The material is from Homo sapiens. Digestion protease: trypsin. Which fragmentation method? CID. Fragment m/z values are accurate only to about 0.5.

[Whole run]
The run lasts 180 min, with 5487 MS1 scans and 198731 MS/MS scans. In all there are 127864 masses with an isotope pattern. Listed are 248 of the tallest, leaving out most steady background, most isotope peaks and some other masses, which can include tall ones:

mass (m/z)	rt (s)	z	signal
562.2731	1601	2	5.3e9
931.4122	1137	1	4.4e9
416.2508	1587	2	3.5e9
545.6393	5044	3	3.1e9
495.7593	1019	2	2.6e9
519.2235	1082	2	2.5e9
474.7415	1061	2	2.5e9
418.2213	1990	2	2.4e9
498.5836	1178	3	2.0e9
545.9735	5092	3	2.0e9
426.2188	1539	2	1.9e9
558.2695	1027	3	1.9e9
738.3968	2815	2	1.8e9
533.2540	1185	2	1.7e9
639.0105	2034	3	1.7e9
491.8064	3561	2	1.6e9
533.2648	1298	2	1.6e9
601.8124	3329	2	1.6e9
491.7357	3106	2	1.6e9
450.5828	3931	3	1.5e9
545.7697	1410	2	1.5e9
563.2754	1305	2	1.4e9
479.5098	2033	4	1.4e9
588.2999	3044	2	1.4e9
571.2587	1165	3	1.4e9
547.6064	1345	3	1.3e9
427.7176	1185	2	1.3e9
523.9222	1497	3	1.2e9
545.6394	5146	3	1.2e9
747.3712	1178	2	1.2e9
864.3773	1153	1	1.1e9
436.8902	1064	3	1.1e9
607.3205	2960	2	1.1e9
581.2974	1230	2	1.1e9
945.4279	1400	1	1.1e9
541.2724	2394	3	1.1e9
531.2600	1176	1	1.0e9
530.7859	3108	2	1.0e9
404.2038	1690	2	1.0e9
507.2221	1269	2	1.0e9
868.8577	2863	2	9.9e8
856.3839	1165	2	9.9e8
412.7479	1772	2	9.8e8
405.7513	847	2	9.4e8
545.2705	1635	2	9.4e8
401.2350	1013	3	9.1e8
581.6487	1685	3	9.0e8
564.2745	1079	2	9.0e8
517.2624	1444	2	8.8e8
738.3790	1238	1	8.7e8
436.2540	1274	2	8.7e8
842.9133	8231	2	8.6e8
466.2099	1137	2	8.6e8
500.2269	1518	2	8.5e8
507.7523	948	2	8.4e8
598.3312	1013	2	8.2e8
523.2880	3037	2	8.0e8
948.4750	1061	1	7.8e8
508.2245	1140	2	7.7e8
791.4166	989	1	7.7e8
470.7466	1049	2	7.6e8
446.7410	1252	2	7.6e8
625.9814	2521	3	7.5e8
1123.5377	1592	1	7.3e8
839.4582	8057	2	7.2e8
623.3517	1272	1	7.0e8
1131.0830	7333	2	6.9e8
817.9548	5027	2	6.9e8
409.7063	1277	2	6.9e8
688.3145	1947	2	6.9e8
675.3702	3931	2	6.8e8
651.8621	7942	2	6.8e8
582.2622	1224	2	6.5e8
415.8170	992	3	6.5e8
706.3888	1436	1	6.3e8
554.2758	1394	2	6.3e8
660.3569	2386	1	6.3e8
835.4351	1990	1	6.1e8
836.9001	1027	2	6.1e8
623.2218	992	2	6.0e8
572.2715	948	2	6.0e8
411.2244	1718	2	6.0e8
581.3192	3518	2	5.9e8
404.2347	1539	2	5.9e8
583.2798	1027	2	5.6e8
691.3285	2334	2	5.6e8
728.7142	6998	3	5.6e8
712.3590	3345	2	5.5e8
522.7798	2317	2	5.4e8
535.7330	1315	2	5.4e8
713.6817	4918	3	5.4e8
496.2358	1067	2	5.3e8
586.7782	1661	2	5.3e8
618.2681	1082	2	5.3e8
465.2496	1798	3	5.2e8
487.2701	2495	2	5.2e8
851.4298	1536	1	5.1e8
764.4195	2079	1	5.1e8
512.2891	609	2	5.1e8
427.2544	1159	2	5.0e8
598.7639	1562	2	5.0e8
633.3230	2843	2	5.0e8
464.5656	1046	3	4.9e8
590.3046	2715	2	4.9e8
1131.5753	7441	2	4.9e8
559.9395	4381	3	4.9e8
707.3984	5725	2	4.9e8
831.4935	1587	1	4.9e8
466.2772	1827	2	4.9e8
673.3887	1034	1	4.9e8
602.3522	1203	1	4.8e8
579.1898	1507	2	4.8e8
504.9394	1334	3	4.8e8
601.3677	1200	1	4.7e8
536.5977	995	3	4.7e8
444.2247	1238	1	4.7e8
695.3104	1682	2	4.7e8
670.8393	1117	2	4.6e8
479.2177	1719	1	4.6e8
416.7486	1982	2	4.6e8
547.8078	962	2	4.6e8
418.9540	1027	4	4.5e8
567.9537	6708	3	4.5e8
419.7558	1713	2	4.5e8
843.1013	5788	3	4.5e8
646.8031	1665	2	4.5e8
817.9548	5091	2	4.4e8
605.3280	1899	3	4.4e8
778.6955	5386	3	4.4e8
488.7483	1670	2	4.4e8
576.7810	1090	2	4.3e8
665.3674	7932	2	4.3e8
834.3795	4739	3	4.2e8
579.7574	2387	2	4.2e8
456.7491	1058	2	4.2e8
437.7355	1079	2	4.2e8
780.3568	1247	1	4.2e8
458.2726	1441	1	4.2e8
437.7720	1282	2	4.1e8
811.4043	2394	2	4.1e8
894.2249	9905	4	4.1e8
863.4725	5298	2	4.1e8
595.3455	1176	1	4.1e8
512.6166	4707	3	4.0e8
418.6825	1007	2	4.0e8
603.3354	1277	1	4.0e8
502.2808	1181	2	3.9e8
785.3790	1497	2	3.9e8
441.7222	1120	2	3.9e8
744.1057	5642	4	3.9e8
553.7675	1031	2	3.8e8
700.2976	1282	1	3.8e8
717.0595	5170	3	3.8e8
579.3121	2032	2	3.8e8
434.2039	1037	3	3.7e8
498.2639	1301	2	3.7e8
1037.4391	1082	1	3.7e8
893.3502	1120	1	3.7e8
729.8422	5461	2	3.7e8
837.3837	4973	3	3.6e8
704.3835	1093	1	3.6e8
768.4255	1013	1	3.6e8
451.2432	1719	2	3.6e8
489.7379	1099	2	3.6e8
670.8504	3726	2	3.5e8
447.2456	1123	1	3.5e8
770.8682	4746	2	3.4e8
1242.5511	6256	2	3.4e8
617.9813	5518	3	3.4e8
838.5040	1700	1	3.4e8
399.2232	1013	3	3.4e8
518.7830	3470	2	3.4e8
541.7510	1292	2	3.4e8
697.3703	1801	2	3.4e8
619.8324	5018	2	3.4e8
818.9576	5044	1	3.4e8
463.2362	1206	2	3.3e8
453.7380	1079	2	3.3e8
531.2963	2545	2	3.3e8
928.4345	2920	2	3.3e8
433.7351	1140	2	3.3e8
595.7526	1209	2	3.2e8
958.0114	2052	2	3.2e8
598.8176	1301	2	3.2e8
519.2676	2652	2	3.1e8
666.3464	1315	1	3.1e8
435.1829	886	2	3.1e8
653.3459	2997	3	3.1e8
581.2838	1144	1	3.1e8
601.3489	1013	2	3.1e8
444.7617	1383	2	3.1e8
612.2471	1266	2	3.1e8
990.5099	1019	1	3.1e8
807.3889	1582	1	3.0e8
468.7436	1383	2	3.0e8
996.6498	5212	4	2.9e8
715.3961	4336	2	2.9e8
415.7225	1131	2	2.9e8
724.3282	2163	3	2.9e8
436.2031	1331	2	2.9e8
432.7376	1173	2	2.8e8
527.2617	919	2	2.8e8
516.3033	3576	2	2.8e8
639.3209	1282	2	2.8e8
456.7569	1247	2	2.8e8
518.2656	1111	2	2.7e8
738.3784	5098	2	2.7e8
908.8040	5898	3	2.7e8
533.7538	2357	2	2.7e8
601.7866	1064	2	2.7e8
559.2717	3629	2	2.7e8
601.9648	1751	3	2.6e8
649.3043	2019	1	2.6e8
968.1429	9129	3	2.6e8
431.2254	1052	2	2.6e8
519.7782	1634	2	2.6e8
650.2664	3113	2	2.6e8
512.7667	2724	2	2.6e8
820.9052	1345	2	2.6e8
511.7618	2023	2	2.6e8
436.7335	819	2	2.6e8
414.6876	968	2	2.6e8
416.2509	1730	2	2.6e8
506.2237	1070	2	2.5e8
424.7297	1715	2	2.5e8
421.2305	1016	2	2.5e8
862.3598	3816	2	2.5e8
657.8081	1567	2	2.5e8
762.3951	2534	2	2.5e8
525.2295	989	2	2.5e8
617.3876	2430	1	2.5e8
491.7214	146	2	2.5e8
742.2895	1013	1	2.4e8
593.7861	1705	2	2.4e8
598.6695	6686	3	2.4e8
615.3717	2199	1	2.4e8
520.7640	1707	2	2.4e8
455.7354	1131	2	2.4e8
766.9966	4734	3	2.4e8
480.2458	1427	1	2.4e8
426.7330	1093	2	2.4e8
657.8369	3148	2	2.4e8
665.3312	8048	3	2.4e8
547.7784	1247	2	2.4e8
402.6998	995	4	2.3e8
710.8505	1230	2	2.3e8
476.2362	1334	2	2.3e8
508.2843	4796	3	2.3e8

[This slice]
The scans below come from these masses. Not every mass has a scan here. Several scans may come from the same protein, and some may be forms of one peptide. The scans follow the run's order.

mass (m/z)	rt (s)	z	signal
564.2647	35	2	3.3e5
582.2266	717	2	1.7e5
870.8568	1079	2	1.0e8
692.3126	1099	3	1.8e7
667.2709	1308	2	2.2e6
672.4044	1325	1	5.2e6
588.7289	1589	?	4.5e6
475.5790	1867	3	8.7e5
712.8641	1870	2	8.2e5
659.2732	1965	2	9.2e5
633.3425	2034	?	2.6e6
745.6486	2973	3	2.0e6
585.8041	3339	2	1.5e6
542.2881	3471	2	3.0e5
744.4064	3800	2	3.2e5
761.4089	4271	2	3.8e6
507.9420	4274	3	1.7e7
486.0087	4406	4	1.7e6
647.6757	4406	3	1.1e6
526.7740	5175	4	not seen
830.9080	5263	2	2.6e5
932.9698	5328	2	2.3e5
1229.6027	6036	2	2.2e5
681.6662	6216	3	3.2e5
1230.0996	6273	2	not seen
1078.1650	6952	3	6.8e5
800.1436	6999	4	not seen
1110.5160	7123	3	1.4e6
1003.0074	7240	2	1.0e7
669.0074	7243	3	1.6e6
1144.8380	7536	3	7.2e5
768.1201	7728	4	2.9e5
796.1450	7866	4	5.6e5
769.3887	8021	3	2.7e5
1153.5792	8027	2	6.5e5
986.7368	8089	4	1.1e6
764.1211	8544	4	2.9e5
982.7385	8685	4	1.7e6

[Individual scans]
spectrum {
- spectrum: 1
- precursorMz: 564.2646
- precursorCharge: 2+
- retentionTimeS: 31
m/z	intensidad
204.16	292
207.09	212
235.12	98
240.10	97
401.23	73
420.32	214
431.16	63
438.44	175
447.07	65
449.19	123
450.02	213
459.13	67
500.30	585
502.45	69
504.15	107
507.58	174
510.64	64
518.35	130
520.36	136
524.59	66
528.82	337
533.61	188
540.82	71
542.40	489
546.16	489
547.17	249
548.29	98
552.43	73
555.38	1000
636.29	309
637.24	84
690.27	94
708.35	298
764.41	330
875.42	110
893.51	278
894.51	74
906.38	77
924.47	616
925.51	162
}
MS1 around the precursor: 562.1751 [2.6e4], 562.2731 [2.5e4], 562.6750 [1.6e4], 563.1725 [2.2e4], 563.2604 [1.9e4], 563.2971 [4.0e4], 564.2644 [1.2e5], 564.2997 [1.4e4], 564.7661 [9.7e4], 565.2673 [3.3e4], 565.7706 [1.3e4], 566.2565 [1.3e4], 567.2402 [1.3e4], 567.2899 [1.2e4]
Proposed peptides:
#1 AYEKTDTDGK | almost certain, 99%
Source protein: Protein AMBP (AMBP, P02760)
Annotation: y2 = 204.16, y4 = 420.32, y6 = 636.29, y7 = 764.41, y8 = 893.51, y9^2+ = 528.82, b2 = 235.12, b6 = 708.35, b8 = 924.47, y8-18 = 875.42, y8-18^2+ = 438.44, b6-18 = 690.27, b8-18 = 906.38, a2 = 207.09, p-18^2+ = 555.38, y6 iso1 = 637.24, y8 iso1 = 894.51, b8 iso1 = 925.51

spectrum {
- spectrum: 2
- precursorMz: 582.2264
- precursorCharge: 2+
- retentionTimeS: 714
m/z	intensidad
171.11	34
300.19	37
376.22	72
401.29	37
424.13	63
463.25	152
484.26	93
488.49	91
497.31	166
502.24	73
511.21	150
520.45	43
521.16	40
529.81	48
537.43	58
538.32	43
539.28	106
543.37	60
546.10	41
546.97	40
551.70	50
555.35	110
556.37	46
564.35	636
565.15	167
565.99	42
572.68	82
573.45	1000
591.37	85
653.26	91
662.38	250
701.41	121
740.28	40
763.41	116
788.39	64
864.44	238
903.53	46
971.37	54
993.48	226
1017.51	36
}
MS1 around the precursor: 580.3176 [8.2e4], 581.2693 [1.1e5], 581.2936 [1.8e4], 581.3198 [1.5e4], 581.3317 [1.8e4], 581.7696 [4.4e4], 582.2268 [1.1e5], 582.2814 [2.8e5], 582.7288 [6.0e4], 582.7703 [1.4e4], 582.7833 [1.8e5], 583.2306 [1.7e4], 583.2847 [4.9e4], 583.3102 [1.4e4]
Proposed peptides:
#1 GSSSGGGYSSGSSS | highly likely, 85%
Source protein: Keratin, type II cytoskeletal 2 epidermal (KRT2, P35908) (or a close relative), a common contaminant
Annotation: y5 = 424.13, y6 = 511.21, y9 = 788.39, b5 = 376.22, b8 = 653.26, b9 = 740.28, b12 = 971.37, p-18^2+ = 573.45

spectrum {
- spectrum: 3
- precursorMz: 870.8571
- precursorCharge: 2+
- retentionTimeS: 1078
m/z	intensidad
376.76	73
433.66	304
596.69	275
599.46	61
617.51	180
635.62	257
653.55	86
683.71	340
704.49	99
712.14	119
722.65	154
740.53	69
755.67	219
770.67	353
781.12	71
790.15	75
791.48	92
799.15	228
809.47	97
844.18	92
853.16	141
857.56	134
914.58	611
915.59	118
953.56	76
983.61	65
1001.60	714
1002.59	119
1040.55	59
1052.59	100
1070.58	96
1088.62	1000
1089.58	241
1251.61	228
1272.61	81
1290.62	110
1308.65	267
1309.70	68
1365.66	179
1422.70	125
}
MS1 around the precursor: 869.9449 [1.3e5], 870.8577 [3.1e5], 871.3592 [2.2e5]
Compared with scan 2, the neutral mass is about 577.26 Da heavier. Shared peaks include scan 2's b8 and b9. Moved by the same mass: scan 2's y5 to 1001.60 (y11 here), y6 to 1088.62 (y12 here).
Proposed peptides:
#1 GSSSGGGYSSGSSSYGSGGR | almost certain, 99%
Source protein: Keratin, type II cytoskeletal 2 epidermal (KRT2, P35908) (or a close relative), a common contaminant
Annotation: y6 = 596.69, y8 = 770.67, y9 = 857.56, y10 = 914.58, y11 = 1001.60, y12 = 1088.62, y13 = 1251.61, y16 = 1422.70, y16^2+ = 712.14, y17^2+ = 755.67, y18^2+ = 799.15, b8 = 653.55, b9 = 740.53, y11-18 = 983.61, y12-18 = 1070.58, y13-18^2+ = 617.51, y18-18^2+ = 790.15, b10-18 = 809.47, b12-18 = 953.56, b13-18 = 1040.55, y5 or b6 = 433.66, y15^2+ or y7 = 683.71, b15-18 or y14-18 = 1290.62, y14 or b15 = 1308.65, y15 or b16 = 1365.66, y10 iso1 = 915.59, y11 iso1 = 1002.59, y12 iso1 = 1089.58

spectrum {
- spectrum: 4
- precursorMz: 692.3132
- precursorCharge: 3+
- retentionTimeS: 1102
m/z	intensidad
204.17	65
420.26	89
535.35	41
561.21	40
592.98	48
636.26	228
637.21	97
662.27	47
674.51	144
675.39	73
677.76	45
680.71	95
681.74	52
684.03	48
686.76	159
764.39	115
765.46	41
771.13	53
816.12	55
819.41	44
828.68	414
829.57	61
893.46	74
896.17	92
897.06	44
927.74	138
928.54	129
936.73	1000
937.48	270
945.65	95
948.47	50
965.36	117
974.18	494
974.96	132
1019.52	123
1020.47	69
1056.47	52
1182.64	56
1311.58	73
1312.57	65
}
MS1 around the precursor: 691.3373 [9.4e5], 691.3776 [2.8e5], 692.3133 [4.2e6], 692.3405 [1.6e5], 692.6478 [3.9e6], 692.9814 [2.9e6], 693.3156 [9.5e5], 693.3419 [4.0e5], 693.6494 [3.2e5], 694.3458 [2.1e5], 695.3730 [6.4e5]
Relative to scan 1, the neutral mass is about 947.40 Da heavier. Shared peaks include scan 1's y2, y4, y6, y7 and y8. Moved by the same mass: that scan's b2 to 1182.64 (b11 here).
Proposed peptides:
#1 KGVC(+57.02)EETSGAYEKTDTDGK | almost certain, 99%
Source protein: Protein AMBP (AMBP, P02760)
Annotation: y2 = 204.17, y4 = 420.26, y5 = 535.35, y6 = 636.26, y7 = 764.39, y8 = 893.46, y9 = 1056.47, y11^2+ = 592.98, y15^2+ = 816.12, y16^2+ = 896.17, y17^2+ = 945.65, y18^2+ = 974.18, b9 = 948.47, b10 = 1019.52, b11 = 1182.64, b12 = 1311.58, b14^2+ = 771.13, b15^2+ = 828.68, b17^2+ = 936.73, y13-18^2+ = 677.76, b15-18^2+ = 819.41, b17-18^2+ or b17-17^2+ = 927.74, y6 iso1 = 637.21, y7 iso1 = 765.46, b10 iso1 = 1020.47, b12 iso1 = 1312.57

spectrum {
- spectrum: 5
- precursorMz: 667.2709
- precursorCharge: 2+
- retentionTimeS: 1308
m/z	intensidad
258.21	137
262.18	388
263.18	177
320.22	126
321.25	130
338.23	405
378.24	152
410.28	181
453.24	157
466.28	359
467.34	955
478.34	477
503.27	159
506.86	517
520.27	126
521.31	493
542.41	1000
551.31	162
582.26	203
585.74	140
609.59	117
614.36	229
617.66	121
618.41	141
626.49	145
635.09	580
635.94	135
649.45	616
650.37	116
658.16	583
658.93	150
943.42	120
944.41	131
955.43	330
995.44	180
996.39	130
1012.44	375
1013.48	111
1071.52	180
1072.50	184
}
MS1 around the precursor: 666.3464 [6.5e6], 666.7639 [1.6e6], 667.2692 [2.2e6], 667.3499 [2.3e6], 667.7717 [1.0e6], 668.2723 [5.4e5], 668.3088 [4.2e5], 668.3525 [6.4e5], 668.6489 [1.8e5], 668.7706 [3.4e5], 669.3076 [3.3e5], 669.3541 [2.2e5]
Proposed peptides:
#1 YSAGPC(+57.02)M(+15.99)GMTSR | highly likely, 95%
Source protein: Protein AMBP (AMBP, P02760)
Annotation: y2 = 262.18, y5 = 551.31, y8 = 955.43, y8^2+ = 478.34, y9 = 1012.44, y9^2+ = 506.86, y10^2+ = 542.41, y11^2+ = 585.74, b10 = 1072.50, y9-17 = 995.44, a9 = 943.42, p-18^2+ = 658.16, y9-17 iso1 = 996.39, y9 iso1 = 1013.48

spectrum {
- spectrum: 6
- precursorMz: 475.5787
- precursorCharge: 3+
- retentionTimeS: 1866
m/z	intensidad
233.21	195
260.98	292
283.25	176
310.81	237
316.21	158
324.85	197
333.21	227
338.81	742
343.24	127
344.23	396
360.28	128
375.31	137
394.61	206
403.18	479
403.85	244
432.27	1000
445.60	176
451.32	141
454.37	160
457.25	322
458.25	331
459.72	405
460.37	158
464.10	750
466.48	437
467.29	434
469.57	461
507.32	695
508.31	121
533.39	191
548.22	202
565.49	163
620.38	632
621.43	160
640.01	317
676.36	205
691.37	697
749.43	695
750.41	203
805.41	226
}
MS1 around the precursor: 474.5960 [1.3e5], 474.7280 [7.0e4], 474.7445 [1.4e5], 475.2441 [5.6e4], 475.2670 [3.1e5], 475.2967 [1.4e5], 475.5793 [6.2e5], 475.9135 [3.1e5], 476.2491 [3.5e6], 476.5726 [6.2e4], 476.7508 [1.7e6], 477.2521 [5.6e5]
Proposed peptides:
#1 LRDYQELM(+15.99)NVK | almost certain, 99%
Source protein: Keratin, type II cytoskeletal 2 epidermal (KRT2, P35908) (or a close relative), a common contaminant
Annotation: y3 = 360.28, y4 = 507.32, y5 = 620.38, y5^2+ = 310.81, y6 = 749.43, y6^2+ = 375.31, b4 = 548.22, b5 = 676.36, b5^2+ = 338.81, b6 = 805.41, b6^2+ = 403.18, b7^2+ = 459.72, b8^2+ = 533.39, b10^2+ = 640.01, y3-17 = 343.24, p-18^3+ = 469.57, y4 iso1 = 508.31, y5 iso1 = 621.43, y6 iso1 = 750.41

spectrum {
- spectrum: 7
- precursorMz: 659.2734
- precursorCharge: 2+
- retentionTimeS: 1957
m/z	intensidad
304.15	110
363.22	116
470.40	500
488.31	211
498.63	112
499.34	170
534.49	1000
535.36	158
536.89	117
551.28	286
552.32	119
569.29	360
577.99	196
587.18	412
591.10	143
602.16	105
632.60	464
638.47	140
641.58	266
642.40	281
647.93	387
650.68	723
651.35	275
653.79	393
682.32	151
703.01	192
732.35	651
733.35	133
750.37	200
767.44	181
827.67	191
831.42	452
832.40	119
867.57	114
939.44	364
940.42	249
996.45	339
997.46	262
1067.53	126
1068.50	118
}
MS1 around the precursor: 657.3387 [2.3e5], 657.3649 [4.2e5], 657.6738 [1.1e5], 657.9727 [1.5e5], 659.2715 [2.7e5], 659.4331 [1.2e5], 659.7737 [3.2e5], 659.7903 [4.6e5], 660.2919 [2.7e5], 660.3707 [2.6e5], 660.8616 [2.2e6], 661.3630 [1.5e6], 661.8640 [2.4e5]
Compared with scan 5, this peptide measures about 15.99 Da lighter. The peaks in common include that scan's y5. Moved by the same mass, divided by the ion's charge: scan 5's y8 to 939.44, y8^2+ to 470.40, y9 to 996.45, y10^2+ to 534.49, y11^2+ to 577.99.
Proposed peptides:
#1 YSAGPC(+57.02)MGMTSR | almost certain, 99%
Source protein: Protein AMBP (AMBP, P02760)
Annotation: y3 = 363.22, y5 = 551.28, y6 = 682.32, y8 = 939.44, y8^2+ = 470.40, y9 = 996.45, y10 = 1067.53, y10^2+ = 534.49, y11^2+ = 577.99, b7 = 767.44, b3-18 = 304.15, p-18^2+ = 650.68, y5 iso1 = 552.32, y8 iso1 = 940.42, y9 iso1 = 997.46

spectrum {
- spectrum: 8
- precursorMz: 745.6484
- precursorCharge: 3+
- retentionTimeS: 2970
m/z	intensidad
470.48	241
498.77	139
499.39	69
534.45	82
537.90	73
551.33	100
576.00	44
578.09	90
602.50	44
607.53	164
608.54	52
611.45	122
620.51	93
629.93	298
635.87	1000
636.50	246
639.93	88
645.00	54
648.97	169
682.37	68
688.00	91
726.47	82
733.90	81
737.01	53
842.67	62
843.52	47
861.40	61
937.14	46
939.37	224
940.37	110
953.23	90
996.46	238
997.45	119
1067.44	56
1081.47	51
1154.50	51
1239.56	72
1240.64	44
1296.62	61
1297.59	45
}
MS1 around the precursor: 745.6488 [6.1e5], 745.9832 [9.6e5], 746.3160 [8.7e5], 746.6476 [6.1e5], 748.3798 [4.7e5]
Relative to scan 7, the neutral mass is about 917.39 Da heavier. Shared peaks include that scan's y5, y6, y8, y8^2+, y9, y10, y10^2+ and y11^2+.
Proposed peptides:
#1 KEDSC(+57.02)QLGYSAGPC(+57.02)MGMTSR | almost certain, 99%
Source protein: Protein AMBP (AMBP, P02760)
Annotation: y5 = 551.33, y6 = 682.37, y8 = 939.37, y8^2+ = 470.48, y9 = 996.46, y9^2+ = 498.77, y10 = 1067.44, y10^2+ = 534.45, y11 = 1154.50, y11^2+ = 578.09, y13^2+ = 688.00, b7 = 861.40, b9 = 1081.47, b11 = 1239.56, b11^2+ = 620.51, b12 = 1296.62, b12^2+ = 648.97, b17^2+ = 937.14, b11-18^2+ = 611.45, b12-18^2+ = 639.93, y8 iso1 = 940.37, y9 iso1 = 997.45, b11 iso1 = 1240.64, b12 iso1 = 1297.59

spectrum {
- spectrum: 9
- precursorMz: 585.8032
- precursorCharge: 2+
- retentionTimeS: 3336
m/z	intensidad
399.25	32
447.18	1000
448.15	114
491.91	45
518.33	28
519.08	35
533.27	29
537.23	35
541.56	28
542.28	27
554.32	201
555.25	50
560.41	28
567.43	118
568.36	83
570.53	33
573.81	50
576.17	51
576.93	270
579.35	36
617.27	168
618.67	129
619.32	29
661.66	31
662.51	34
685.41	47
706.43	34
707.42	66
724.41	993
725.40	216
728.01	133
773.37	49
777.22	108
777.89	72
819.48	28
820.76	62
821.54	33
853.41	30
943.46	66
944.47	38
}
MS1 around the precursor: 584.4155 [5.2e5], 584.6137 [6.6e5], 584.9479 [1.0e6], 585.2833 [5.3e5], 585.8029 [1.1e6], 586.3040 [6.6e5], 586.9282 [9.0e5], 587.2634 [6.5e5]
Proposed peptides:
#1 VVAQGVGIPEDS | highly likely, 90%
Source protein: Protein AMBP (AMBP, P02760)
Annotation: y4 = 447.18, y6 = 617.27, y8 = 773.37, b6 = 554.32, b8 = 724.41, y5-18 = 542.28, b6-17 = 537.23, b8-18 = 706.43, b8-17 = 707.42, p-18^2+ = 576.93, y4 iso1 = 448.15, b6 iso1 = 555.25, b8 iso1 = 725.40

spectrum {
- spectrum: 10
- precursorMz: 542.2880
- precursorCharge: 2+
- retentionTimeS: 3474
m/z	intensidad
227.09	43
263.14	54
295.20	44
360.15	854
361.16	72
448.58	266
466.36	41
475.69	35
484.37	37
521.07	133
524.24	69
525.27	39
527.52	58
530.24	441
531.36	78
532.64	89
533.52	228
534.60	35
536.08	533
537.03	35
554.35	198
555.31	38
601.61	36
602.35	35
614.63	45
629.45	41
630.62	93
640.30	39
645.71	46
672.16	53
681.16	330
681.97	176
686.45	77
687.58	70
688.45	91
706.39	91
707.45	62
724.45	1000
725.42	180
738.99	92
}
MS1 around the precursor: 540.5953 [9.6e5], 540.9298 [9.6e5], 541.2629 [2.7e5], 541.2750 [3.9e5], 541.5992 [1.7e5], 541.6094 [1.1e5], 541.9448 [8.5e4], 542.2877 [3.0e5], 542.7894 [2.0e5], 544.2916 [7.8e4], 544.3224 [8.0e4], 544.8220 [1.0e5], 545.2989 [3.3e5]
Relative to scan 9, the neutral mass is about 87.03 Da lighter. The peaks in common include scan 9's b6 and b8. Moved by the same mass: that scan's y4 to 360.15 (y3 here), y6 to 530.24 (y5 here), y8 to 686.45 (y7 here).
Proposed peptides:
#1 VVAQGVGIPED | almost certain, 99%
Source protein: Protein AMBP (AMBP, P02760)
Annotation: y2 = 263.14, y3 = 360.15, y5 = 530.24, y6 = 629.45, y7 = 686.45, b6 = 554.35, b8 = 724.45, b8-18 = 706.39, p-18^2+ = 533.52, y3 iso1 = 361.16, y5 iso1 = 531.36, b6 iso1 = 555.31, b8 iso1 = 725.42

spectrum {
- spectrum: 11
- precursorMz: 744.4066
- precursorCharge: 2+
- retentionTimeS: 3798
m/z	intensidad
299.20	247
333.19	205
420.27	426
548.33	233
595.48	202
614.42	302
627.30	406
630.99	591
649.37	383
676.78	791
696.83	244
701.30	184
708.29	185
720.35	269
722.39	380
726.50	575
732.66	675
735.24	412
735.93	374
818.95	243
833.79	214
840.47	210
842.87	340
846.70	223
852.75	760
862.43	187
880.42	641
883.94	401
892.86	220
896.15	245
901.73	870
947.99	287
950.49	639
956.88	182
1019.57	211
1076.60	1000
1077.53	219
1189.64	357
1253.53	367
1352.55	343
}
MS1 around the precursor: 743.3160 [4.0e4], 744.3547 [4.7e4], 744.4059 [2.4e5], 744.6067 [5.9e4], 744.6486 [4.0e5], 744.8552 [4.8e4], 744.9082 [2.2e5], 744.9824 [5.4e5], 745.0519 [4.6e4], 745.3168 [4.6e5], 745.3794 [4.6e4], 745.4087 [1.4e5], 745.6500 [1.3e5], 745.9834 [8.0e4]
Proposed peptides:
#1 NLAIGSTC(+57.02)PWLKK | more likely than not, 80%
Source protein: Protein AMBP (AMBP, P02760), if the peptide is right
Annotation: y8 = 1019.57, y9 = 1076.60, y10 = 1189.64, y10^2+ = 595.48, y11^2+ = 630.99, b3 = 299.20, p-18^2+ = 735.24, y9 iso1 = 1077.53

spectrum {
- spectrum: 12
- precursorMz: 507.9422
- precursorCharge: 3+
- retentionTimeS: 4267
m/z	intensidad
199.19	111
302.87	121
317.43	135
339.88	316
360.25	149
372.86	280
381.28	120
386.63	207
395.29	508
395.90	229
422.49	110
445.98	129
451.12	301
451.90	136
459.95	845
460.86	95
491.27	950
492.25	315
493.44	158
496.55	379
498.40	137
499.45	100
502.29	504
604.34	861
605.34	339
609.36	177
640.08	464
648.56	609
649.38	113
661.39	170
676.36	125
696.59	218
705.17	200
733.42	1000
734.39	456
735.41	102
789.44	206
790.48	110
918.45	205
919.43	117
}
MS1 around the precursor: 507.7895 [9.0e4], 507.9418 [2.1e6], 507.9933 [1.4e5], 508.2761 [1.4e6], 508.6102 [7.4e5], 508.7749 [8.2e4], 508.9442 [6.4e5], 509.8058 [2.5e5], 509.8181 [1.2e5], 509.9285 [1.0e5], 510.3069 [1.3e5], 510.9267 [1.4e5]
Proposed peptides:
#1 LLRDYQELMNVK | almost certain, 99%
Source protein: Keratin, type II cytoskeletal 2 epidermal (KRT2, P35908) (or a close relative), a common contaminant
Annotation: y3 = 360.25, y4 = 491.27, y5 = 604.34, y5^2+ = 302.87, y6 = 733.42, y10^2+ = 648.56, y11^2+ = 705.17, b4 = 498.40, b5 = 661.39, b6 = 789.44, b6^2+ = 395.29, b7 = 918.45, b7^2+ = 459.95, a2 = 199.19, p-18^3+ = 502.29, y4 iso1 = 492.25, y5 iso1 = 605.34, y6 iso1 = 734.39, b6 iso1 = 790.48, b7 iso1 = 919.43

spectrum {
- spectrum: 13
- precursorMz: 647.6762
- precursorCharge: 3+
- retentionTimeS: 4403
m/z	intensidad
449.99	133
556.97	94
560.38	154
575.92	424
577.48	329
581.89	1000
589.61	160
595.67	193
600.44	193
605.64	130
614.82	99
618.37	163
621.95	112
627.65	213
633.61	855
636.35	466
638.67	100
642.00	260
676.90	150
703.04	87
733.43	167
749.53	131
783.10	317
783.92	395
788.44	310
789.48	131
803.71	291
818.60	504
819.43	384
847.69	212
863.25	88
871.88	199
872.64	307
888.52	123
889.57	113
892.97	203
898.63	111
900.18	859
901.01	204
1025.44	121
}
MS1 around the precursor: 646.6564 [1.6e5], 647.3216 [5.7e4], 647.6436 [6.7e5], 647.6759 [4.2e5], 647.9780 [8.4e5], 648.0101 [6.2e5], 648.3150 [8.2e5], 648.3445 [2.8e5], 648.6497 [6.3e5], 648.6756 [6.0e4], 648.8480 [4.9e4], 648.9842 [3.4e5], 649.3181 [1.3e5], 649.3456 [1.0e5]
Proposed peptides:
#1 VVHTNYDEYAIFLTKK | highly likely, 90%
Source protein: Protein AMBP (AMBP, P02760)
Annotation: y5 = 636.35, y6 = 749.53, y9^2+ = 556.97, y13^2+ = 803.71, y14^2+ = 871.88, y14^3+ = 581.89, y5-18 = 618.37, y10^2+ or y15^3+ = 614.82, p-18^3+ = 642.00

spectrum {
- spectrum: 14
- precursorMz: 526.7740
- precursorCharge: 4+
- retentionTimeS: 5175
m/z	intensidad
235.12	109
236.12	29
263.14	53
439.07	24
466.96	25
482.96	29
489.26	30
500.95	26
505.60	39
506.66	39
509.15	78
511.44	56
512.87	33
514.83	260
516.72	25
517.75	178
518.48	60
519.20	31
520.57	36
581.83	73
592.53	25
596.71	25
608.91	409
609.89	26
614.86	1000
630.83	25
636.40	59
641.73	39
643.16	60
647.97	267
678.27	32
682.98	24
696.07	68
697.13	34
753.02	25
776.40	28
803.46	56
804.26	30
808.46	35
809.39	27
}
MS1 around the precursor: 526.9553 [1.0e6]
Proposed peptides:
#1 YVVHTNYDEYAIFLTKK | almost certain, 99%
Source protein: Protein AMBP (AMBP, P02760)
Annotation: y4 = 489.26, y5 = 636.40, y12^2+ = 753.02, y16^3+ = 647.97, b2 = 263.14, b11^2+ = 678.27, b13^2+ = 808.46, y15-18^3+ = 608.91, a2 = 235.12

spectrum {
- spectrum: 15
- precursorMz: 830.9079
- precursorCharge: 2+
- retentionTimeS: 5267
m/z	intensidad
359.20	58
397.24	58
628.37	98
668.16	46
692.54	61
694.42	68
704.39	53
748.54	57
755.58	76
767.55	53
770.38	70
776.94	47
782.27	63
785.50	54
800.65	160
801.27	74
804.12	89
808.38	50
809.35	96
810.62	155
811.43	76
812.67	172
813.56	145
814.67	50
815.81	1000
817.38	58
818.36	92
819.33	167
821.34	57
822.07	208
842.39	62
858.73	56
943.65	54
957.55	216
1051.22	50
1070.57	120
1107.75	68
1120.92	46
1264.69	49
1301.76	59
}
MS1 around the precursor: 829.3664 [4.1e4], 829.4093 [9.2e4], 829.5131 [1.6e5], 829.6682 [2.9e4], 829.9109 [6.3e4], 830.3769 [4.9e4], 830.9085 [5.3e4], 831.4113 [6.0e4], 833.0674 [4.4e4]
Proposed peptides:
#1 FTNDLLN(+0.98)SSSAIYSK | highly likely, 90%
Source protein: Adhesion G-protein coupled receptor F1 (ADGRF1, Q5T601)
Annotation: y3 = 397.24, y7 = 755.58, y8 = 842.39, y9 = 957.55, y10 = 1070.57, b6 = 704.39, b7 = 819.33, b12 = 1264.69, b7-18 = 801.27, p-18^2+ = 822.07

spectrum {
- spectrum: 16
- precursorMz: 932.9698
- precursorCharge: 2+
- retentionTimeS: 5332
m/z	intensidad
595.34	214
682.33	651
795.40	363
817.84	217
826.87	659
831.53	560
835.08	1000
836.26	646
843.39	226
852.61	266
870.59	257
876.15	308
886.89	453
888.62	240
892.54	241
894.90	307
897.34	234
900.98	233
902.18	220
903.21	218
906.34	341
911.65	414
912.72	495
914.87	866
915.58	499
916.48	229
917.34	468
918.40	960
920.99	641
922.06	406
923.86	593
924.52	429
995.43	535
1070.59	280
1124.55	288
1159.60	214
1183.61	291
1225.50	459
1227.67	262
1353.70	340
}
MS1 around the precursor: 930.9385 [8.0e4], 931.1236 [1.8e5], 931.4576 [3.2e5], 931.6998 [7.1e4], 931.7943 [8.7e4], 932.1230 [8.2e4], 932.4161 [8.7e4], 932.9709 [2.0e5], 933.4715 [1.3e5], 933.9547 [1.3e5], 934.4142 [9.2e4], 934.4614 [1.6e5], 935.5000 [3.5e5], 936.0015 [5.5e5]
Proposed peptides:
#1 LVLGEGATEAEISMTSTR | almost certain, 99%
Source protein: Protein AMBP (AMBP, P02760)
Annotation: y5 = 595.34, y6 = 682.33, y7 = 795.40, y9 = 995.43, y10 = 1124.55, y11 = 1225.50, y13 = 1353.70, y16^2+ = 826.87, b9 = 870.59, b11 = 1070.59, b12 = 1183.61, y16-18^2+ = 817.84, p-18^2+ = 923.86

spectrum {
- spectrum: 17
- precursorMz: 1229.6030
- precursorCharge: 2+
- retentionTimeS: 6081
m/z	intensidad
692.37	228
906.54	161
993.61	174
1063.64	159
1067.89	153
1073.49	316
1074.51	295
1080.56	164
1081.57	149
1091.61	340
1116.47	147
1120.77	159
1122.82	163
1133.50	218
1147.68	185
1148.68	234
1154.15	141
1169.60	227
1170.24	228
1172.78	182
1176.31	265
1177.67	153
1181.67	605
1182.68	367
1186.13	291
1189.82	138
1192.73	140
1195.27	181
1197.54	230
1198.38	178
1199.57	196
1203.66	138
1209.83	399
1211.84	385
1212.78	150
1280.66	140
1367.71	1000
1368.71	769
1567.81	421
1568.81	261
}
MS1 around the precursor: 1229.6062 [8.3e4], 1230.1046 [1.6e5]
Proposed peptides:
#1 MSGDLSSNVTVSVTSSTISSNVASK | highly likely, 90%
Source protein: Keratin, type II cytoskeletal 2 epidermal (KRT2, P35908) (or a close relative), a common contaminant
Annotation: y7 = 692.37, y9 = 906.54, y10 = 993.61, y11 = 1080.56, y12 = 1181.67, y13 = 1280.66, y14 = 1367.71, y16 = 1567.81, y23^2+ = 1120.77, b11 = 1091.61, b11-18 = 1073.49, a11 or y11-17 = 1063.64, y12 iso1 = 1182.68, y14 iso1 = 1368.71, y16 iso1 = 1568.81

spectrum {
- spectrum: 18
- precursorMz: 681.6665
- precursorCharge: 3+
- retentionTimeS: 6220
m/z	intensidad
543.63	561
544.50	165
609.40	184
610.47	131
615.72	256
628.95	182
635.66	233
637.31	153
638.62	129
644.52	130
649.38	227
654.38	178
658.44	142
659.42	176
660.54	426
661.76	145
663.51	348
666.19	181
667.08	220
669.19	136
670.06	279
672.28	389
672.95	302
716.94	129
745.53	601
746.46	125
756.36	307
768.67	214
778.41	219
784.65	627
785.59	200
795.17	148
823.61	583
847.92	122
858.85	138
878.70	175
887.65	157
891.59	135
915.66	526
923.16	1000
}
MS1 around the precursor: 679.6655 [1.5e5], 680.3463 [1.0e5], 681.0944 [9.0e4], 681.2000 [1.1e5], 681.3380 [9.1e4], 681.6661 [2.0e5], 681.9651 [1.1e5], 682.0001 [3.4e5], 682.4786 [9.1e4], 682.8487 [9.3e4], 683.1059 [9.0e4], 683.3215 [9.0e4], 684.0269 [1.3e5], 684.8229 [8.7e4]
Proposed peptides:
#1 VVAQGVGIPEDSIFTM(+15.99)ADR + a sodium ion in place of a proton (+21.982 Da) (site open) | highly likely, 90%
Source protein: Protein AMBP (AMBP, P02760)
Annotation: y5 = 609.40, y6 = 756.36, y11^2+ = 660.54, y12^2+ = 716.94, y13^2+ = 745.53, y14^2+ = 795.17, y15^2+ = 823.61, y16^2+ = 887.65, y17^2+ = 923.16, b13^2+ = 644.52, b15^2+ = 768.67

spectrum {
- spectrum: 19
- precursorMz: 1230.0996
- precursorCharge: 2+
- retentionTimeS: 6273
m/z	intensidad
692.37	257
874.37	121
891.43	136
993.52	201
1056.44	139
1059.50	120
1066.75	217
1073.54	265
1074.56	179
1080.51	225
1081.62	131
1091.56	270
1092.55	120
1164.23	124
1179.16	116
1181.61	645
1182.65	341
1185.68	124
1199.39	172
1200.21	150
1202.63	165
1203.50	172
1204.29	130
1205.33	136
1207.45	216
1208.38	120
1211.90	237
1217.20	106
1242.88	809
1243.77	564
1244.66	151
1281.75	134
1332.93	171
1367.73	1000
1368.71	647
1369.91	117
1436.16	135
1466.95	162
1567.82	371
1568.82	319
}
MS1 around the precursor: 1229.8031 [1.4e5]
Proposed peptides:
#1 MSGDLSSNVTVSVTSSTISSNVASK at M+1 | more likely than not, 75%
#2 MSGDLSSN(+0.98)VTVSVTSSTISSNVASK | less likely, 10%
Deamidation and a 13C precursor both add about 1 Da.
Source protein: Keratin, type II cytoskeletal 2 epidermal (KRT2, P35908) (or a close relative), a common contaminant
Annotation under the best match: y7 = 692.37, y10 = 993.52, y11 = 1080.51, y12 = 1181.61, y14 = 1367.73, y16 = 1567.82, y24^2+ = 1164.23, b9 = 891.43, b11 = 1091.56, b9-17 = 874.37, b11-18 = 1073.54, y11 iso1 = 1081.62, b11 iso1 = 1092.55, y12 iso1 = 1182.65, y14 iso1 = 1368.71, y16 iso1 = 1568.82

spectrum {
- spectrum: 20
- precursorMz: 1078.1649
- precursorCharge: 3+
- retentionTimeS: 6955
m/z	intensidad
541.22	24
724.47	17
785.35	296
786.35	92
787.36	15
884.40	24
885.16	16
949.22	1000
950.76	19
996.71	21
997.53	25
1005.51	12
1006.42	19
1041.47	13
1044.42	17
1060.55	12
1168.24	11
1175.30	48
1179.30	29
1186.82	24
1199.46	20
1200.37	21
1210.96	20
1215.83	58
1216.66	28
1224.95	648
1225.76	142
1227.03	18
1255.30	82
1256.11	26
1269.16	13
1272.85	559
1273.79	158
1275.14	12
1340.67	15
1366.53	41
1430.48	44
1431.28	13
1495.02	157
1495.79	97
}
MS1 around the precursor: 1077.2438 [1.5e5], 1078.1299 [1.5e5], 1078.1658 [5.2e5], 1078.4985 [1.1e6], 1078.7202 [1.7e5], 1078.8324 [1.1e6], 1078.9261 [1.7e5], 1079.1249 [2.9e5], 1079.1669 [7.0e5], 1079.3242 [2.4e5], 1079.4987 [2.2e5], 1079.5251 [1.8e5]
Proposed peptides:
#1 VVAQGVGIPEDSIFTM(+15.99)ADRGEC(+57.02)VPGEQEPE | highly likely, 85%
Source protein: Protein AMBP (AMBP, P02760)
Annotation: y7 = 785.35, y8 = 884.40, y22^2+ = 1255.30, b22^2+ = 1175.30, b23^2+ = 1224.95, b24^2+ = 1272.85, b26^2+ = 1366.53, b27^2+ = 1430.48, b28^2+ = 1495.02, y7 iso1 = 786.35

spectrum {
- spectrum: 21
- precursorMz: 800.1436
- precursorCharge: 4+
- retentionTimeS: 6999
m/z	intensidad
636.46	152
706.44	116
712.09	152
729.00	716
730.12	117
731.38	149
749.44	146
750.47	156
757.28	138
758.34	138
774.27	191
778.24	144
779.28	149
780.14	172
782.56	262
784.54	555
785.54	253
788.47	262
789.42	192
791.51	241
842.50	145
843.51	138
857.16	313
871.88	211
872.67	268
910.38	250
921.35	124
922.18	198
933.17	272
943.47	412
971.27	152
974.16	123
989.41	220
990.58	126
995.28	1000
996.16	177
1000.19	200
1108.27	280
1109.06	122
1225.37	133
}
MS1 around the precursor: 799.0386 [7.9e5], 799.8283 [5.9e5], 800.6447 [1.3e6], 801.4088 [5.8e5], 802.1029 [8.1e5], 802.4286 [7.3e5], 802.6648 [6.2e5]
Proposed peptides:
#1 SKWN(+0.98)ITM(+15.99)ESYVVHTNYDEYAIFLTKK | about even, 45%
#2 SKWNITM(+15.99)ESYVVHTN(+0.98)YDEYAIFLTKK | less likely, 25%
The peaks do not settle the modification site.
Source protein: Protein AMBP (AMBP, P02760), if the peptide is right
Annotation under the best match: y5 = 636.46, y6 = 749.44, y14^2+ = 871.88, y15^2+ = 921.35, y16^2+ = 971.27, y19^3+ = 774.27, y21^3+ = 857.16, y24^3+ = 995.28, b18^2+ = 1108.27, b20^2+ or y20-18^2+ = 1225.37

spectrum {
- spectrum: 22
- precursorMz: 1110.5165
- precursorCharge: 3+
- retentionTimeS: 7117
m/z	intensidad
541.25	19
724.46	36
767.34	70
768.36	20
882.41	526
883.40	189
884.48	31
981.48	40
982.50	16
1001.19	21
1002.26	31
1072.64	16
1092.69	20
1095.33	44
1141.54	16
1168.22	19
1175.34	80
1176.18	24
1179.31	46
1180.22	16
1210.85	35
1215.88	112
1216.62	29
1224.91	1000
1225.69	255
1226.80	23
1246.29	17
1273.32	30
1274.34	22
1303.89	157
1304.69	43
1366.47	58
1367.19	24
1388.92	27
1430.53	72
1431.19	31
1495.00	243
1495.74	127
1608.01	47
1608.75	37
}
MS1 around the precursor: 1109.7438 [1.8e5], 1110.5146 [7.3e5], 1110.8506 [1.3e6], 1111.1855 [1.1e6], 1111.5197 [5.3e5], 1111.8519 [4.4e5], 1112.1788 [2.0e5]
Against scan 20, the neutral mass is about 97.05 Da heavier. Shared peaks include scan 20's b22^2+, b23^2+, b24^2+, b26^2+, b27^2+ and b28^2+. Shifted by that mass, divided by the ion's charge: that scan's y7 to 882.41 (y8 here), y8 to 981.48 (y9 here), y22^2+ to 1303.89 (y23^2+ here).
Proposed peptides:
#1 VVAQGVGIPEDSIFTM(+15.99)ADRGEC(+57.02)VPGEQEPEP | more likely than not, 80%
#2 VVAQGVGIP(+15.99)EDSIFTMADRGEC(+57.02)VPGEQEPEP | less likely, 5%
The peaks do not settle the modification site.
Source protein: Protein AMBP (AMBP, P02760)
Annotation under the best match: y8 = 882.41, y9 = 981.48, y10 = 1141.54, y23^2+ = 1303.89, y25^2+ = 1388.92, b8 = 724.46, b19^2+ = 1002.26, b21^2+ = 1095.33, b22^2+ = 1175.34, b23^2+ = 1224.91, b24^2+ = 1273.32, b26^2+ = 1366.47, b27^2+ = 1430.53, b28^2+ = 1495.00, b30^2+ = 1608.01, y7-18 = 767.34, b15-18 = 1495.74, b23-18^2+ = 1215.88, y7-18 iso1 = 768.36, y8 iso1 = 883.40, y9 iso1 = 982.50

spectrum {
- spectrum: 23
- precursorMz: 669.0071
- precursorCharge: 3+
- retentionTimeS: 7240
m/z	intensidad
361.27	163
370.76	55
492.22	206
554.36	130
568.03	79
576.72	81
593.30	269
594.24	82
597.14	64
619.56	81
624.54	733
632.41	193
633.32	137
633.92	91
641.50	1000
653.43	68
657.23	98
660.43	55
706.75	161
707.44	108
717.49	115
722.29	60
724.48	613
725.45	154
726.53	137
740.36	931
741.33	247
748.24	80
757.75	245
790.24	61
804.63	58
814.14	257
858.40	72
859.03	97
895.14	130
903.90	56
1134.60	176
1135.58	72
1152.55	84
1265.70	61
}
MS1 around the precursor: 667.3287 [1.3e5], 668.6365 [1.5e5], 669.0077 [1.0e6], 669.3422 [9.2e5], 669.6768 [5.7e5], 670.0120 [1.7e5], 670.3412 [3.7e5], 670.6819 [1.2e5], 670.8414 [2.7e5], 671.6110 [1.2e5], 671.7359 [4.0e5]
Proposed peptides:
#1 VVAQGVGIPEDSIFTMADR | almost certain, 99%
Source protein: Protein AMBP (AMBP, P02760)
Annotation: y3 = 361.27, y4 = 492.22, y5 = 593.30, y6 = 740.36, y6^2+ = 370.76, y11^2+ = 641.50, y17^2+ = 903.90, b6 = 554.36, b8 = 724.48, b12 = 1152.55, b12^2+ = 576.72, b13 = 1265.70, b14^2+ = 706.75, b15^2+ = 757.75, b17^2+ = 858.40, y6-18 = 722.29, y11-18^2+ = 632.41, y13-18^2+ = 717.49, y17-18^2+ = 895.14, b12-18 = 1134.60, b12-18^2+ = 568.03, b13-18^2+ = 624.54, b16-18^2+ = 814.14, y5 iso1 = 594.24, b8 iso1 = 725.45, y6 iso1 = 741.33

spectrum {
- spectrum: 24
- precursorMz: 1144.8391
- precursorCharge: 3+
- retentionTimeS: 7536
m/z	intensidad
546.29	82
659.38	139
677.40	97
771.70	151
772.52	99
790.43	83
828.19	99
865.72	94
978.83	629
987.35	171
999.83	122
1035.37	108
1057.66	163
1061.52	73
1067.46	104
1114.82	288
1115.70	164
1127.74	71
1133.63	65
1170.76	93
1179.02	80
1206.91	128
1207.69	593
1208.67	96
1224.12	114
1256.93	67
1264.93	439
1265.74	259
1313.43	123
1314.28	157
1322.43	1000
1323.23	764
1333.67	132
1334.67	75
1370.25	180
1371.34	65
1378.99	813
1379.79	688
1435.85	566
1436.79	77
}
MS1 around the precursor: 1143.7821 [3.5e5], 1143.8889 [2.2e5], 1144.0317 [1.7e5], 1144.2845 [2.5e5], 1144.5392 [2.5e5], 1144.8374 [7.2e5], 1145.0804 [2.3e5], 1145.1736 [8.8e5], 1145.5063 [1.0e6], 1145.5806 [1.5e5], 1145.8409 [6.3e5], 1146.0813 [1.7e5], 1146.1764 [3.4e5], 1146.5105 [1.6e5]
Proposed peptides:
#1 SFTDLLLDDGQDNNTQIEEDTDHN(+0.98)YYISR | less likely, 30%
#2 SFTDLLLDDGQDNN(+0.98)TQIEEDTDHNYYISR | less likely, 20%
#3 SFTDLLLDDGQDN(+0.98)NTQIEEDTDHNYYISR | less likely, 15%
#4 SFTDLLLDDGQDNNTQ(+0.98)IEEDTDHNYYISR | less likely, 10%
The peaks do not settle the modification site.
Source protein: Plexin domain-containing protein 2 (PLXDC2, Q6UX71), if the peptide is right
Annotation under the best match: y16^2+ = 999.83, y18^2+ = 1114.82, y20^2+ = 1206.91, y21^2+ = 1264.93, y22^2+ = 1322.43, y23^2+ = 1378.99, b6 = 677.40, b7 = 790.43, b5-18 = 546.29, b6-18 = 659.38

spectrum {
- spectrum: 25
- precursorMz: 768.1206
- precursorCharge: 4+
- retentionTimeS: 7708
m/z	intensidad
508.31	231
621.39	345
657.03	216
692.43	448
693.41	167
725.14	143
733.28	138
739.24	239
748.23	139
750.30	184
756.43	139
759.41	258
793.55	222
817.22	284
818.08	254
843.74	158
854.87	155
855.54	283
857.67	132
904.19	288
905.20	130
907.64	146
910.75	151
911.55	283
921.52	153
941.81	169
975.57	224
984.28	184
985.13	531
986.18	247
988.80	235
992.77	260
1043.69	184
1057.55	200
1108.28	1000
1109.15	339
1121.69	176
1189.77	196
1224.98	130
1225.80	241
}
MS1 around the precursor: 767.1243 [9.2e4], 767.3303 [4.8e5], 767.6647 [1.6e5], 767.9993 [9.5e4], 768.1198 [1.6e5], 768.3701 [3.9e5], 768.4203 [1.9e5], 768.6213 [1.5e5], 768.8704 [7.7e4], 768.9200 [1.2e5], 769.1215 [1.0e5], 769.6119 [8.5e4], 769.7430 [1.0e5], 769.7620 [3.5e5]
Proposed peptides:
#1 SKWNITM(+15.99)ESYVVHTN(+0.98)YDEYAIFLTK | about even, 60%
#2 SKWN(+0.98)ITM(+15.99)ESYVVHTNYDEYAIFLTK | less likely, 25%
The peaks do not settle the modification site.
Source protein: Protein AMBP (AMBP, P02760)
Annotation under the best match: y4 = 508.31, y5 = 621.39, y6 = 692.43, y7 = 855.54, y15^2+ = 907.64, b17^2+ = 1043.69, b18^2+ = 1108.28, b19^2+ = 1189.77, b20^2+ = 1224.98, y6 iso1 = 693.41

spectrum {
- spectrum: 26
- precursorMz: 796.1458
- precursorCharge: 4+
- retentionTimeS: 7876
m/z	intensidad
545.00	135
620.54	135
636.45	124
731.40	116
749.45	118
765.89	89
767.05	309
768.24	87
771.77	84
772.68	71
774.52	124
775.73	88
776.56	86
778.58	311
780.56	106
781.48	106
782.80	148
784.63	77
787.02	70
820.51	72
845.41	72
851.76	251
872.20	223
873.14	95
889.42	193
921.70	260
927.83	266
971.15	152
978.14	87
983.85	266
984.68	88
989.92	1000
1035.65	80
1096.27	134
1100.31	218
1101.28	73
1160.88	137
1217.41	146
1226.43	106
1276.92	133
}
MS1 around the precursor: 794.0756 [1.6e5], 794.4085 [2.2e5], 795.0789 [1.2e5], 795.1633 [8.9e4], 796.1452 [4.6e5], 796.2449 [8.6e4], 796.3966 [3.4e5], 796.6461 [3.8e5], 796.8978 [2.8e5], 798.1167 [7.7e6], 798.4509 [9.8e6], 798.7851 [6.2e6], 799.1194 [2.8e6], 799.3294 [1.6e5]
Against scan 13, the neutral mass is about 1240.55 Da heavier. Shared peaks include scan 13's y5, y6 and y14^2+.
Proposed peptides:
#1 SKWN(+0.98)ITMESYVVHTNYDEYAIFLTKK | more likely than not, 65%
#2 SKWNITMESYVVHTN(+0.98)YDEYAIFLTKK | less likely, 20%
The peaks do not settle the modification site.
Source protein: Protein AMBP (AMBP, P02760)
Annotation under the best match: y5 = 636.45, y6 = 749.45, y7 = 820.51, y14^2+ = 872.20, y15^2+ = 921.70, y16^2+ = 971.15, y18^2+ = 1096.27, y19^2+ = 1160.88, y20^2+ = 1226.43, y21^2+ = 1276.92, y21^3+ = 851.76, y22^3+ = 889.42, y23^3+ = 927.83, y24^3+ = 989.92, b6 = 731.40, b16^2+ = 978.14, b17^2+ = 1035.65, b18^2+ = 1100.31, b7-17 = 845.41, b20^2+ or y20-18^2+ = 1217.41

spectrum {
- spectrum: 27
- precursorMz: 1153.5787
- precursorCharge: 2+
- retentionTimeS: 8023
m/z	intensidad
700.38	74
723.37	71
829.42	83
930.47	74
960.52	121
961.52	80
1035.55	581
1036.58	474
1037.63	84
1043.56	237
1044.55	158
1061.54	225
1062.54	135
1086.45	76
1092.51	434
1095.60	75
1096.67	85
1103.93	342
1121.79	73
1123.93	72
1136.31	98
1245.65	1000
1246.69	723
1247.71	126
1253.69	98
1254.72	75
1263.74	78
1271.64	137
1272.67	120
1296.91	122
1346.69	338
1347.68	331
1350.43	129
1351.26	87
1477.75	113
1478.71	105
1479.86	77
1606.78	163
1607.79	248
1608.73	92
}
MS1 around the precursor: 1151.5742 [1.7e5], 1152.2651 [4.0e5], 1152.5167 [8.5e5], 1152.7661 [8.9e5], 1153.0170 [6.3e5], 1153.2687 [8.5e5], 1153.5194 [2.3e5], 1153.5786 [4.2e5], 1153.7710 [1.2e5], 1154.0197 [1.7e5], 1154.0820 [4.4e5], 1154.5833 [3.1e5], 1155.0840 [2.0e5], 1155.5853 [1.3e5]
Proposed peptides:
#1 ITN(+0.98)ISAVEMTPLPTC(+57.02)LQFNR | more likely than not, 80%
Source protein: Plexin domain-containing protein 2 (PLXDC2, Q6UX71), if the peptide is right
Annotation: y8 = 1035.55, y10 = 1245.65, y11 = 1346.69, y12 = 1477.75, y13 = 1606.78, b7 = 700.38, b8 = 829.42, b9 = 960.52, b10 = 1061.54, b12 = 1271.64, b10-18 = 1043.56, b12-18 = 1253.69, b9 iso1 = 961.52, y8 iso1 = 1036.58, b10 iso1 = 1062.54, y10 iso1 = 1246.69, b12 iso1 = 1272.67, y11 iso1 = 1347.68, y12 iso1 = 1478.71

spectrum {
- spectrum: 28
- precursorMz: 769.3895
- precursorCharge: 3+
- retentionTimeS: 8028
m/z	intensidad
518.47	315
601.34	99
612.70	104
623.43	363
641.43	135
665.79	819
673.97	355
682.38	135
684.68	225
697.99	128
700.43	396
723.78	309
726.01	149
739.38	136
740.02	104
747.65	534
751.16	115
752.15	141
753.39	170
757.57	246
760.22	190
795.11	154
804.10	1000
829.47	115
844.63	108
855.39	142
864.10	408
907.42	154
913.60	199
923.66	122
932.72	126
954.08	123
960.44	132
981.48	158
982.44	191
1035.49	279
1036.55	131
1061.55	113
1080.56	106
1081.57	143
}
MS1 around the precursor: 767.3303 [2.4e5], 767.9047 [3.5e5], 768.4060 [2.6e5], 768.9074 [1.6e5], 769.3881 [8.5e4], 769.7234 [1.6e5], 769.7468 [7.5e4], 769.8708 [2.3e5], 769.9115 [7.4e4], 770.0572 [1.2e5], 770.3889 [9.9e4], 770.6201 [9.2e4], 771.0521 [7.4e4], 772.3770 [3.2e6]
Proposed peptides:
#1 ITN(+0.98)ISAVEMTPLPTC(+57.02)LQFNR | more likely than not, 80%
Source protein: Plexin domain-containing protein 2 (PLXDC2, Q6UX71), if the peptide is right
Annotation: y8 = 1035.49, y8^2+ = 518.47, y10^2+ = 623.43, y11^2+ = 673.97, y12^2+ = 739.38, y13^2+ = 804.10, y16^2+ = 932.72, b6 = 601.34, b7 = 700.43, b8 = 829.47, b9 = 960.44, b10 = 1061.55, b7-18 = 682.38, y8 iso1 = 1036.55

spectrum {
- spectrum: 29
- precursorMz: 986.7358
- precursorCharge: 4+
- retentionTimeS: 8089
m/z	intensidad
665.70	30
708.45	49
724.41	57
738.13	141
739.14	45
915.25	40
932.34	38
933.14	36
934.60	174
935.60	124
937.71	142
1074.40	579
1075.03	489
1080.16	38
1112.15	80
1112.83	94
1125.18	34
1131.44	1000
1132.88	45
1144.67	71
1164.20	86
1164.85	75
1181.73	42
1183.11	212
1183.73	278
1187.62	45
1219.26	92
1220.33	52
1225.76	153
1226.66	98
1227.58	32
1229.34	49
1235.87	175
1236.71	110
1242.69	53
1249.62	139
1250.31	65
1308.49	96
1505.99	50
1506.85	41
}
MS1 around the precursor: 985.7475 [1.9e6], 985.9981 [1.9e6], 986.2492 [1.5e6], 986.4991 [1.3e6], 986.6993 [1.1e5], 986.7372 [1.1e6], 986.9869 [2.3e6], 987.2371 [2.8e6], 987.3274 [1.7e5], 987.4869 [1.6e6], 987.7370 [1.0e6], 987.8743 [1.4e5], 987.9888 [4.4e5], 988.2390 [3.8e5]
Proposed peptides:
#1 VVAQGVGIPEDSIFTM(+15.99)ADRGEC(+57.02)VPGEQEPEPILIPR with a sodium ion in place of a proton (+21.982 Da); the site is not settled | less likely, 35%
Source protein: Protein AMBP (AMBP, P02760), if the peptide is right
Annotation: y6 = 708.45, y8 = 934.60, y13^2+ = 738.13, y20^2+ = 1131.44, y28^3+ = 1074.40, y31^3+ = 1164.20, y32^3+ = 1183.11, y33^3+ = 1225.76, y34^3+ = 1249.62, b8 = 724.41, b23^2+ = 1235.87, b28^2+ = 1505.99, y8 iso1 = 935.60

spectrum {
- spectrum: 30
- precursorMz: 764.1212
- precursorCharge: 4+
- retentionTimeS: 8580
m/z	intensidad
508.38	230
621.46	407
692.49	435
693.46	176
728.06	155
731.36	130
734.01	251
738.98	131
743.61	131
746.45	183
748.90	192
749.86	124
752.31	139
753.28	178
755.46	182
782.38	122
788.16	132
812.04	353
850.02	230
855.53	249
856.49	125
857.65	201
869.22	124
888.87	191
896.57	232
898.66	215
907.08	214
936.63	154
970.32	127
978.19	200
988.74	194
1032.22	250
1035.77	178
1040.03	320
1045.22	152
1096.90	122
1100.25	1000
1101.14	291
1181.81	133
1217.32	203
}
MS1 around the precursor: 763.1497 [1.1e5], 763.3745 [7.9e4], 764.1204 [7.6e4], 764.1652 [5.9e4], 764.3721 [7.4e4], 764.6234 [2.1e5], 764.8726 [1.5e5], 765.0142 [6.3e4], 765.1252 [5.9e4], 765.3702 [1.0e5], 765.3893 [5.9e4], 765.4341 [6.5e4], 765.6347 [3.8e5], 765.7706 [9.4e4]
Proposed peptides:
#1 SKWN(+0.98)ITMESYVVHTNYDEYAIFLTK | more likely than not, 65%
#2 SKWNITMESYVVHTN(+0.98)YDEYAIFLTK | less likely, 20%
The peaks do not settle the modification site.
Source protein: Protein AMBP (AMBP, P02760)
Annotation under the best match: y4 = 508.38, y5 = 621.46, y6 = 692.49, y7 = 855.53, y14^2+ = 857.65, y15^2+ = 907.08, y16^2+ = 988.74, y17^2+ = 1032.22, y18^2+ = 1096.90, b6 = 731.36, b15^2+ = 896.57, b16^2+ = 978.19, b17^2+ = 1035.77, b18^2+ = 1100.25, b18^3+ = 734.01, b19^2+ = 1181.81, b20^2+ = 1217.32, b20^3+ = 812.04, y6 iso1 = 693.46, y7 iso1 = 856.49

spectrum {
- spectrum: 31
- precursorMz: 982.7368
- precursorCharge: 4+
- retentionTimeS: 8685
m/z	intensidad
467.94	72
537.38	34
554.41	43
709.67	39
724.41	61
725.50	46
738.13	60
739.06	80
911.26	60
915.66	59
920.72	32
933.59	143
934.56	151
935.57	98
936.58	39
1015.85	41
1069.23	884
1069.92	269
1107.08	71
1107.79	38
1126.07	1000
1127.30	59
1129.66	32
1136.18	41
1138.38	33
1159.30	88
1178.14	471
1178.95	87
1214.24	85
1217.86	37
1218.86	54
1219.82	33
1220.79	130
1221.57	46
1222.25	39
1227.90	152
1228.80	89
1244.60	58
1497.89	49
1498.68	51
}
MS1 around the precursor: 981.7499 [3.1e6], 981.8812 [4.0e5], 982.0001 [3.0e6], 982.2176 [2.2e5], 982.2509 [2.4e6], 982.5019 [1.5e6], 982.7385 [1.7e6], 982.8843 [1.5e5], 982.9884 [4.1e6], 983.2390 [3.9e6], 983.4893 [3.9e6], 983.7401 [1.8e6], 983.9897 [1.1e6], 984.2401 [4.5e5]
Proposed peptides:
#1 VVAQGVGIPEDSIFTMADRGEC(+57.02)VPGEQEPEPILIPR with a sodium ion in place of a proton (+21.982 Da); the site is not settled | about even, 40%
Source protein: Protein AMBP (AMBP, P02760), if the peptide is right
Annotation: y8 = 934.56, y8^2+ = 467.94, y13^2+ = 738.13, y19^2+ = 1107.08, y28^3+ = 1069.23, b6 = 554.41, b8 = 724.41, b22^2+ = 1178.14, b23^2+ = 1227.90, b28^2+ = 1497.89, b6-17 = 537.38, b10-17 = 933.59, y8 iso1 = 935.57

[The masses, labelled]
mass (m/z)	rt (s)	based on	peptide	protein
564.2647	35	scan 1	AYEKTDTDGK	AMBP
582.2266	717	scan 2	GSSSGGGYSSGSSS	KRT2 (or a close relative), a contaminant
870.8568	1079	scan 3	GSSSGGGYSSGSSSYGSGGR	KRT2 (or a close relative), a contaminant
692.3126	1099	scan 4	KGVC(+57.02)EETSGAYEKTDTDGK	AMBP
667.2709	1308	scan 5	YSAGPC(+57.02)M(+15.99)GMTSR	AMBP
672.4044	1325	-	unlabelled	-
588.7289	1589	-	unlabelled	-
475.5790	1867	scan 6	LRDYQELM(+15.99)NVK	KRT2 (or a close relative), a contaminant
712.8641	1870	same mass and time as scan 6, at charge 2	LRDYQELM(+15.99)NVK	KRT2 (or a close relative), a contaminant
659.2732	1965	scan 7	YSAGPC(+57.02)MGMTSR	AMBP
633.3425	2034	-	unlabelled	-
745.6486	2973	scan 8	KEDSC(+57.02)QLGYSAGPC(+57.02)MGMTSR	AMBP
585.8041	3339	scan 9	VVAQGVGIPEDS	AMBP
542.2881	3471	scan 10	VVAQGVGIPED	AMBP
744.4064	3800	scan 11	NLAIGSTC(+57.02)PWLKK (uncertain)	AMBP, if the peptide is right
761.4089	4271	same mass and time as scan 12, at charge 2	LLRDYQELMNVK	KRT2 (or a close relative), a contaminant
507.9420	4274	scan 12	LLRDYQELMNVK	KRT2 (or a close relative), a contaminant
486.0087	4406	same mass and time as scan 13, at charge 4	VVHTNYDEYAIFLTKK	AMBP
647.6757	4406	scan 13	VVHTNYDEYAIFLTKK	AMBP
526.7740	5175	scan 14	YVVHTNYDEYAIFLTKK	AMBP
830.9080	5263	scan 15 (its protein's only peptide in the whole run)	FTNDLLN(+0.98)SSSAIYSK	ADGRF1 (rests on one peptide)
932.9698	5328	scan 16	LVLGEGATEAEISMTSTR	AMBP
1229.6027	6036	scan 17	MSGDLSSNVTVSVTSSTISSNVASK	KRT2 (or a close relative), a contaminant
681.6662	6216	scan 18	VVAQGVGIPEDSIFTM(+15.99)ADR plus a sodium ion in place of a proton (+21.982 Da), site not determined	AMBP
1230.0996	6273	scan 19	MSGDLSSNVTVSVTSSTISSNVASK at M+1 (uncertain)	KRT2 (or a close relative), a contaminant
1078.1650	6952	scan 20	VVAQGVGIPEDSIFTM(+15.99)ADRGEC(+57.02)VPGEQEPE	AMBP
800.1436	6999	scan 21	SKWN(+0.98)ITM(+15.99)ESYVVHTNYDEYAIFLTKK (only a guess)	AMBP, if the peptide is right
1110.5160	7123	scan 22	VVAQGVGIPEDSIFTM(+15.99)ADRGEC(+57.02)VPGEQEPEP (site uncertain)	AMBP
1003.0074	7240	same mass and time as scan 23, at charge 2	VVAQGVGIPEDSIFTMADR	AMBP
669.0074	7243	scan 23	VVAQGVGIPEDSIFTMADR	AMBP
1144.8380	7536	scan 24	SFTDLLLDDGQDNNTQIEEDTDHN(+0.98)YYISR (only a guess)	PLXDC2, if the peptide is right
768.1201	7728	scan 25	SKWNITM(+15.99)ESYVVHTN(+0.98)YDEYAIFLTK (site uncertain)	AMBP
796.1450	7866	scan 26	SKWN(+0.98)ITMESYVVHTNYDEYAIFLTKK (site uncertain)	AMBP
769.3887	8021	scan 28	ITN(+0.98)ISAVEMTPLPTC(+57.02)LQFNR (uncertain)	PLXDC2, if the peptide is right
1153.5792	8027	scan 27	ITN(+0.98)ISAVEMTPLPTC(+57.02)LQFNR (uncertain)	PLXDC2, if the peptide is right
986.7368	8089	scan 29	VVAQGVGIPEDSIFTM(+15.99)ADRGEC(+57.02)VPGEQEPEPILIPR with a sodium ion in place of a proton (+21.982 Da); the site is not settled (only a guess)	AMBP, if the peptide is right
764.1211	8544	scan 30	SKWN(+0.98)ITMESYVVHTNYDEYAIFLTK (site uncertain)	AMBP
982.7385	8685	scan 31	VVAQGVGIPEDSIFTMADRGEC(+57.02)VPGEQEPEPILIPR and a sodium ion in place of a proton (+21.982 Da), position not fixed by the fragments (only a guess)	AMBP, if the peptide is right

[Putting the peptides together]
- Scans 1, 4, 5, 7, 8, 9, 10, 13, 14, 16, 18, 20, 22, 23, 25, 26 and 30: 14 peptides of Protein AMBP (AMBP, P02760). These scans cover residues 68-85, 88-106, 112-137, 167-197 and 227-246 of its 352 residues. Scans 11, 21, 29 and 31 may belong here too.
- Scans 2, 3, 6, 12, 17 and 19: 5 peptides of Keratin, type II cytoskeletal 2 epidermal (KRT2, P35908), a common contaminant. These scans cover residues 459-470, 491-515 and 525-544 of its 639 residues. 2 of the peptides could also come from a close relative.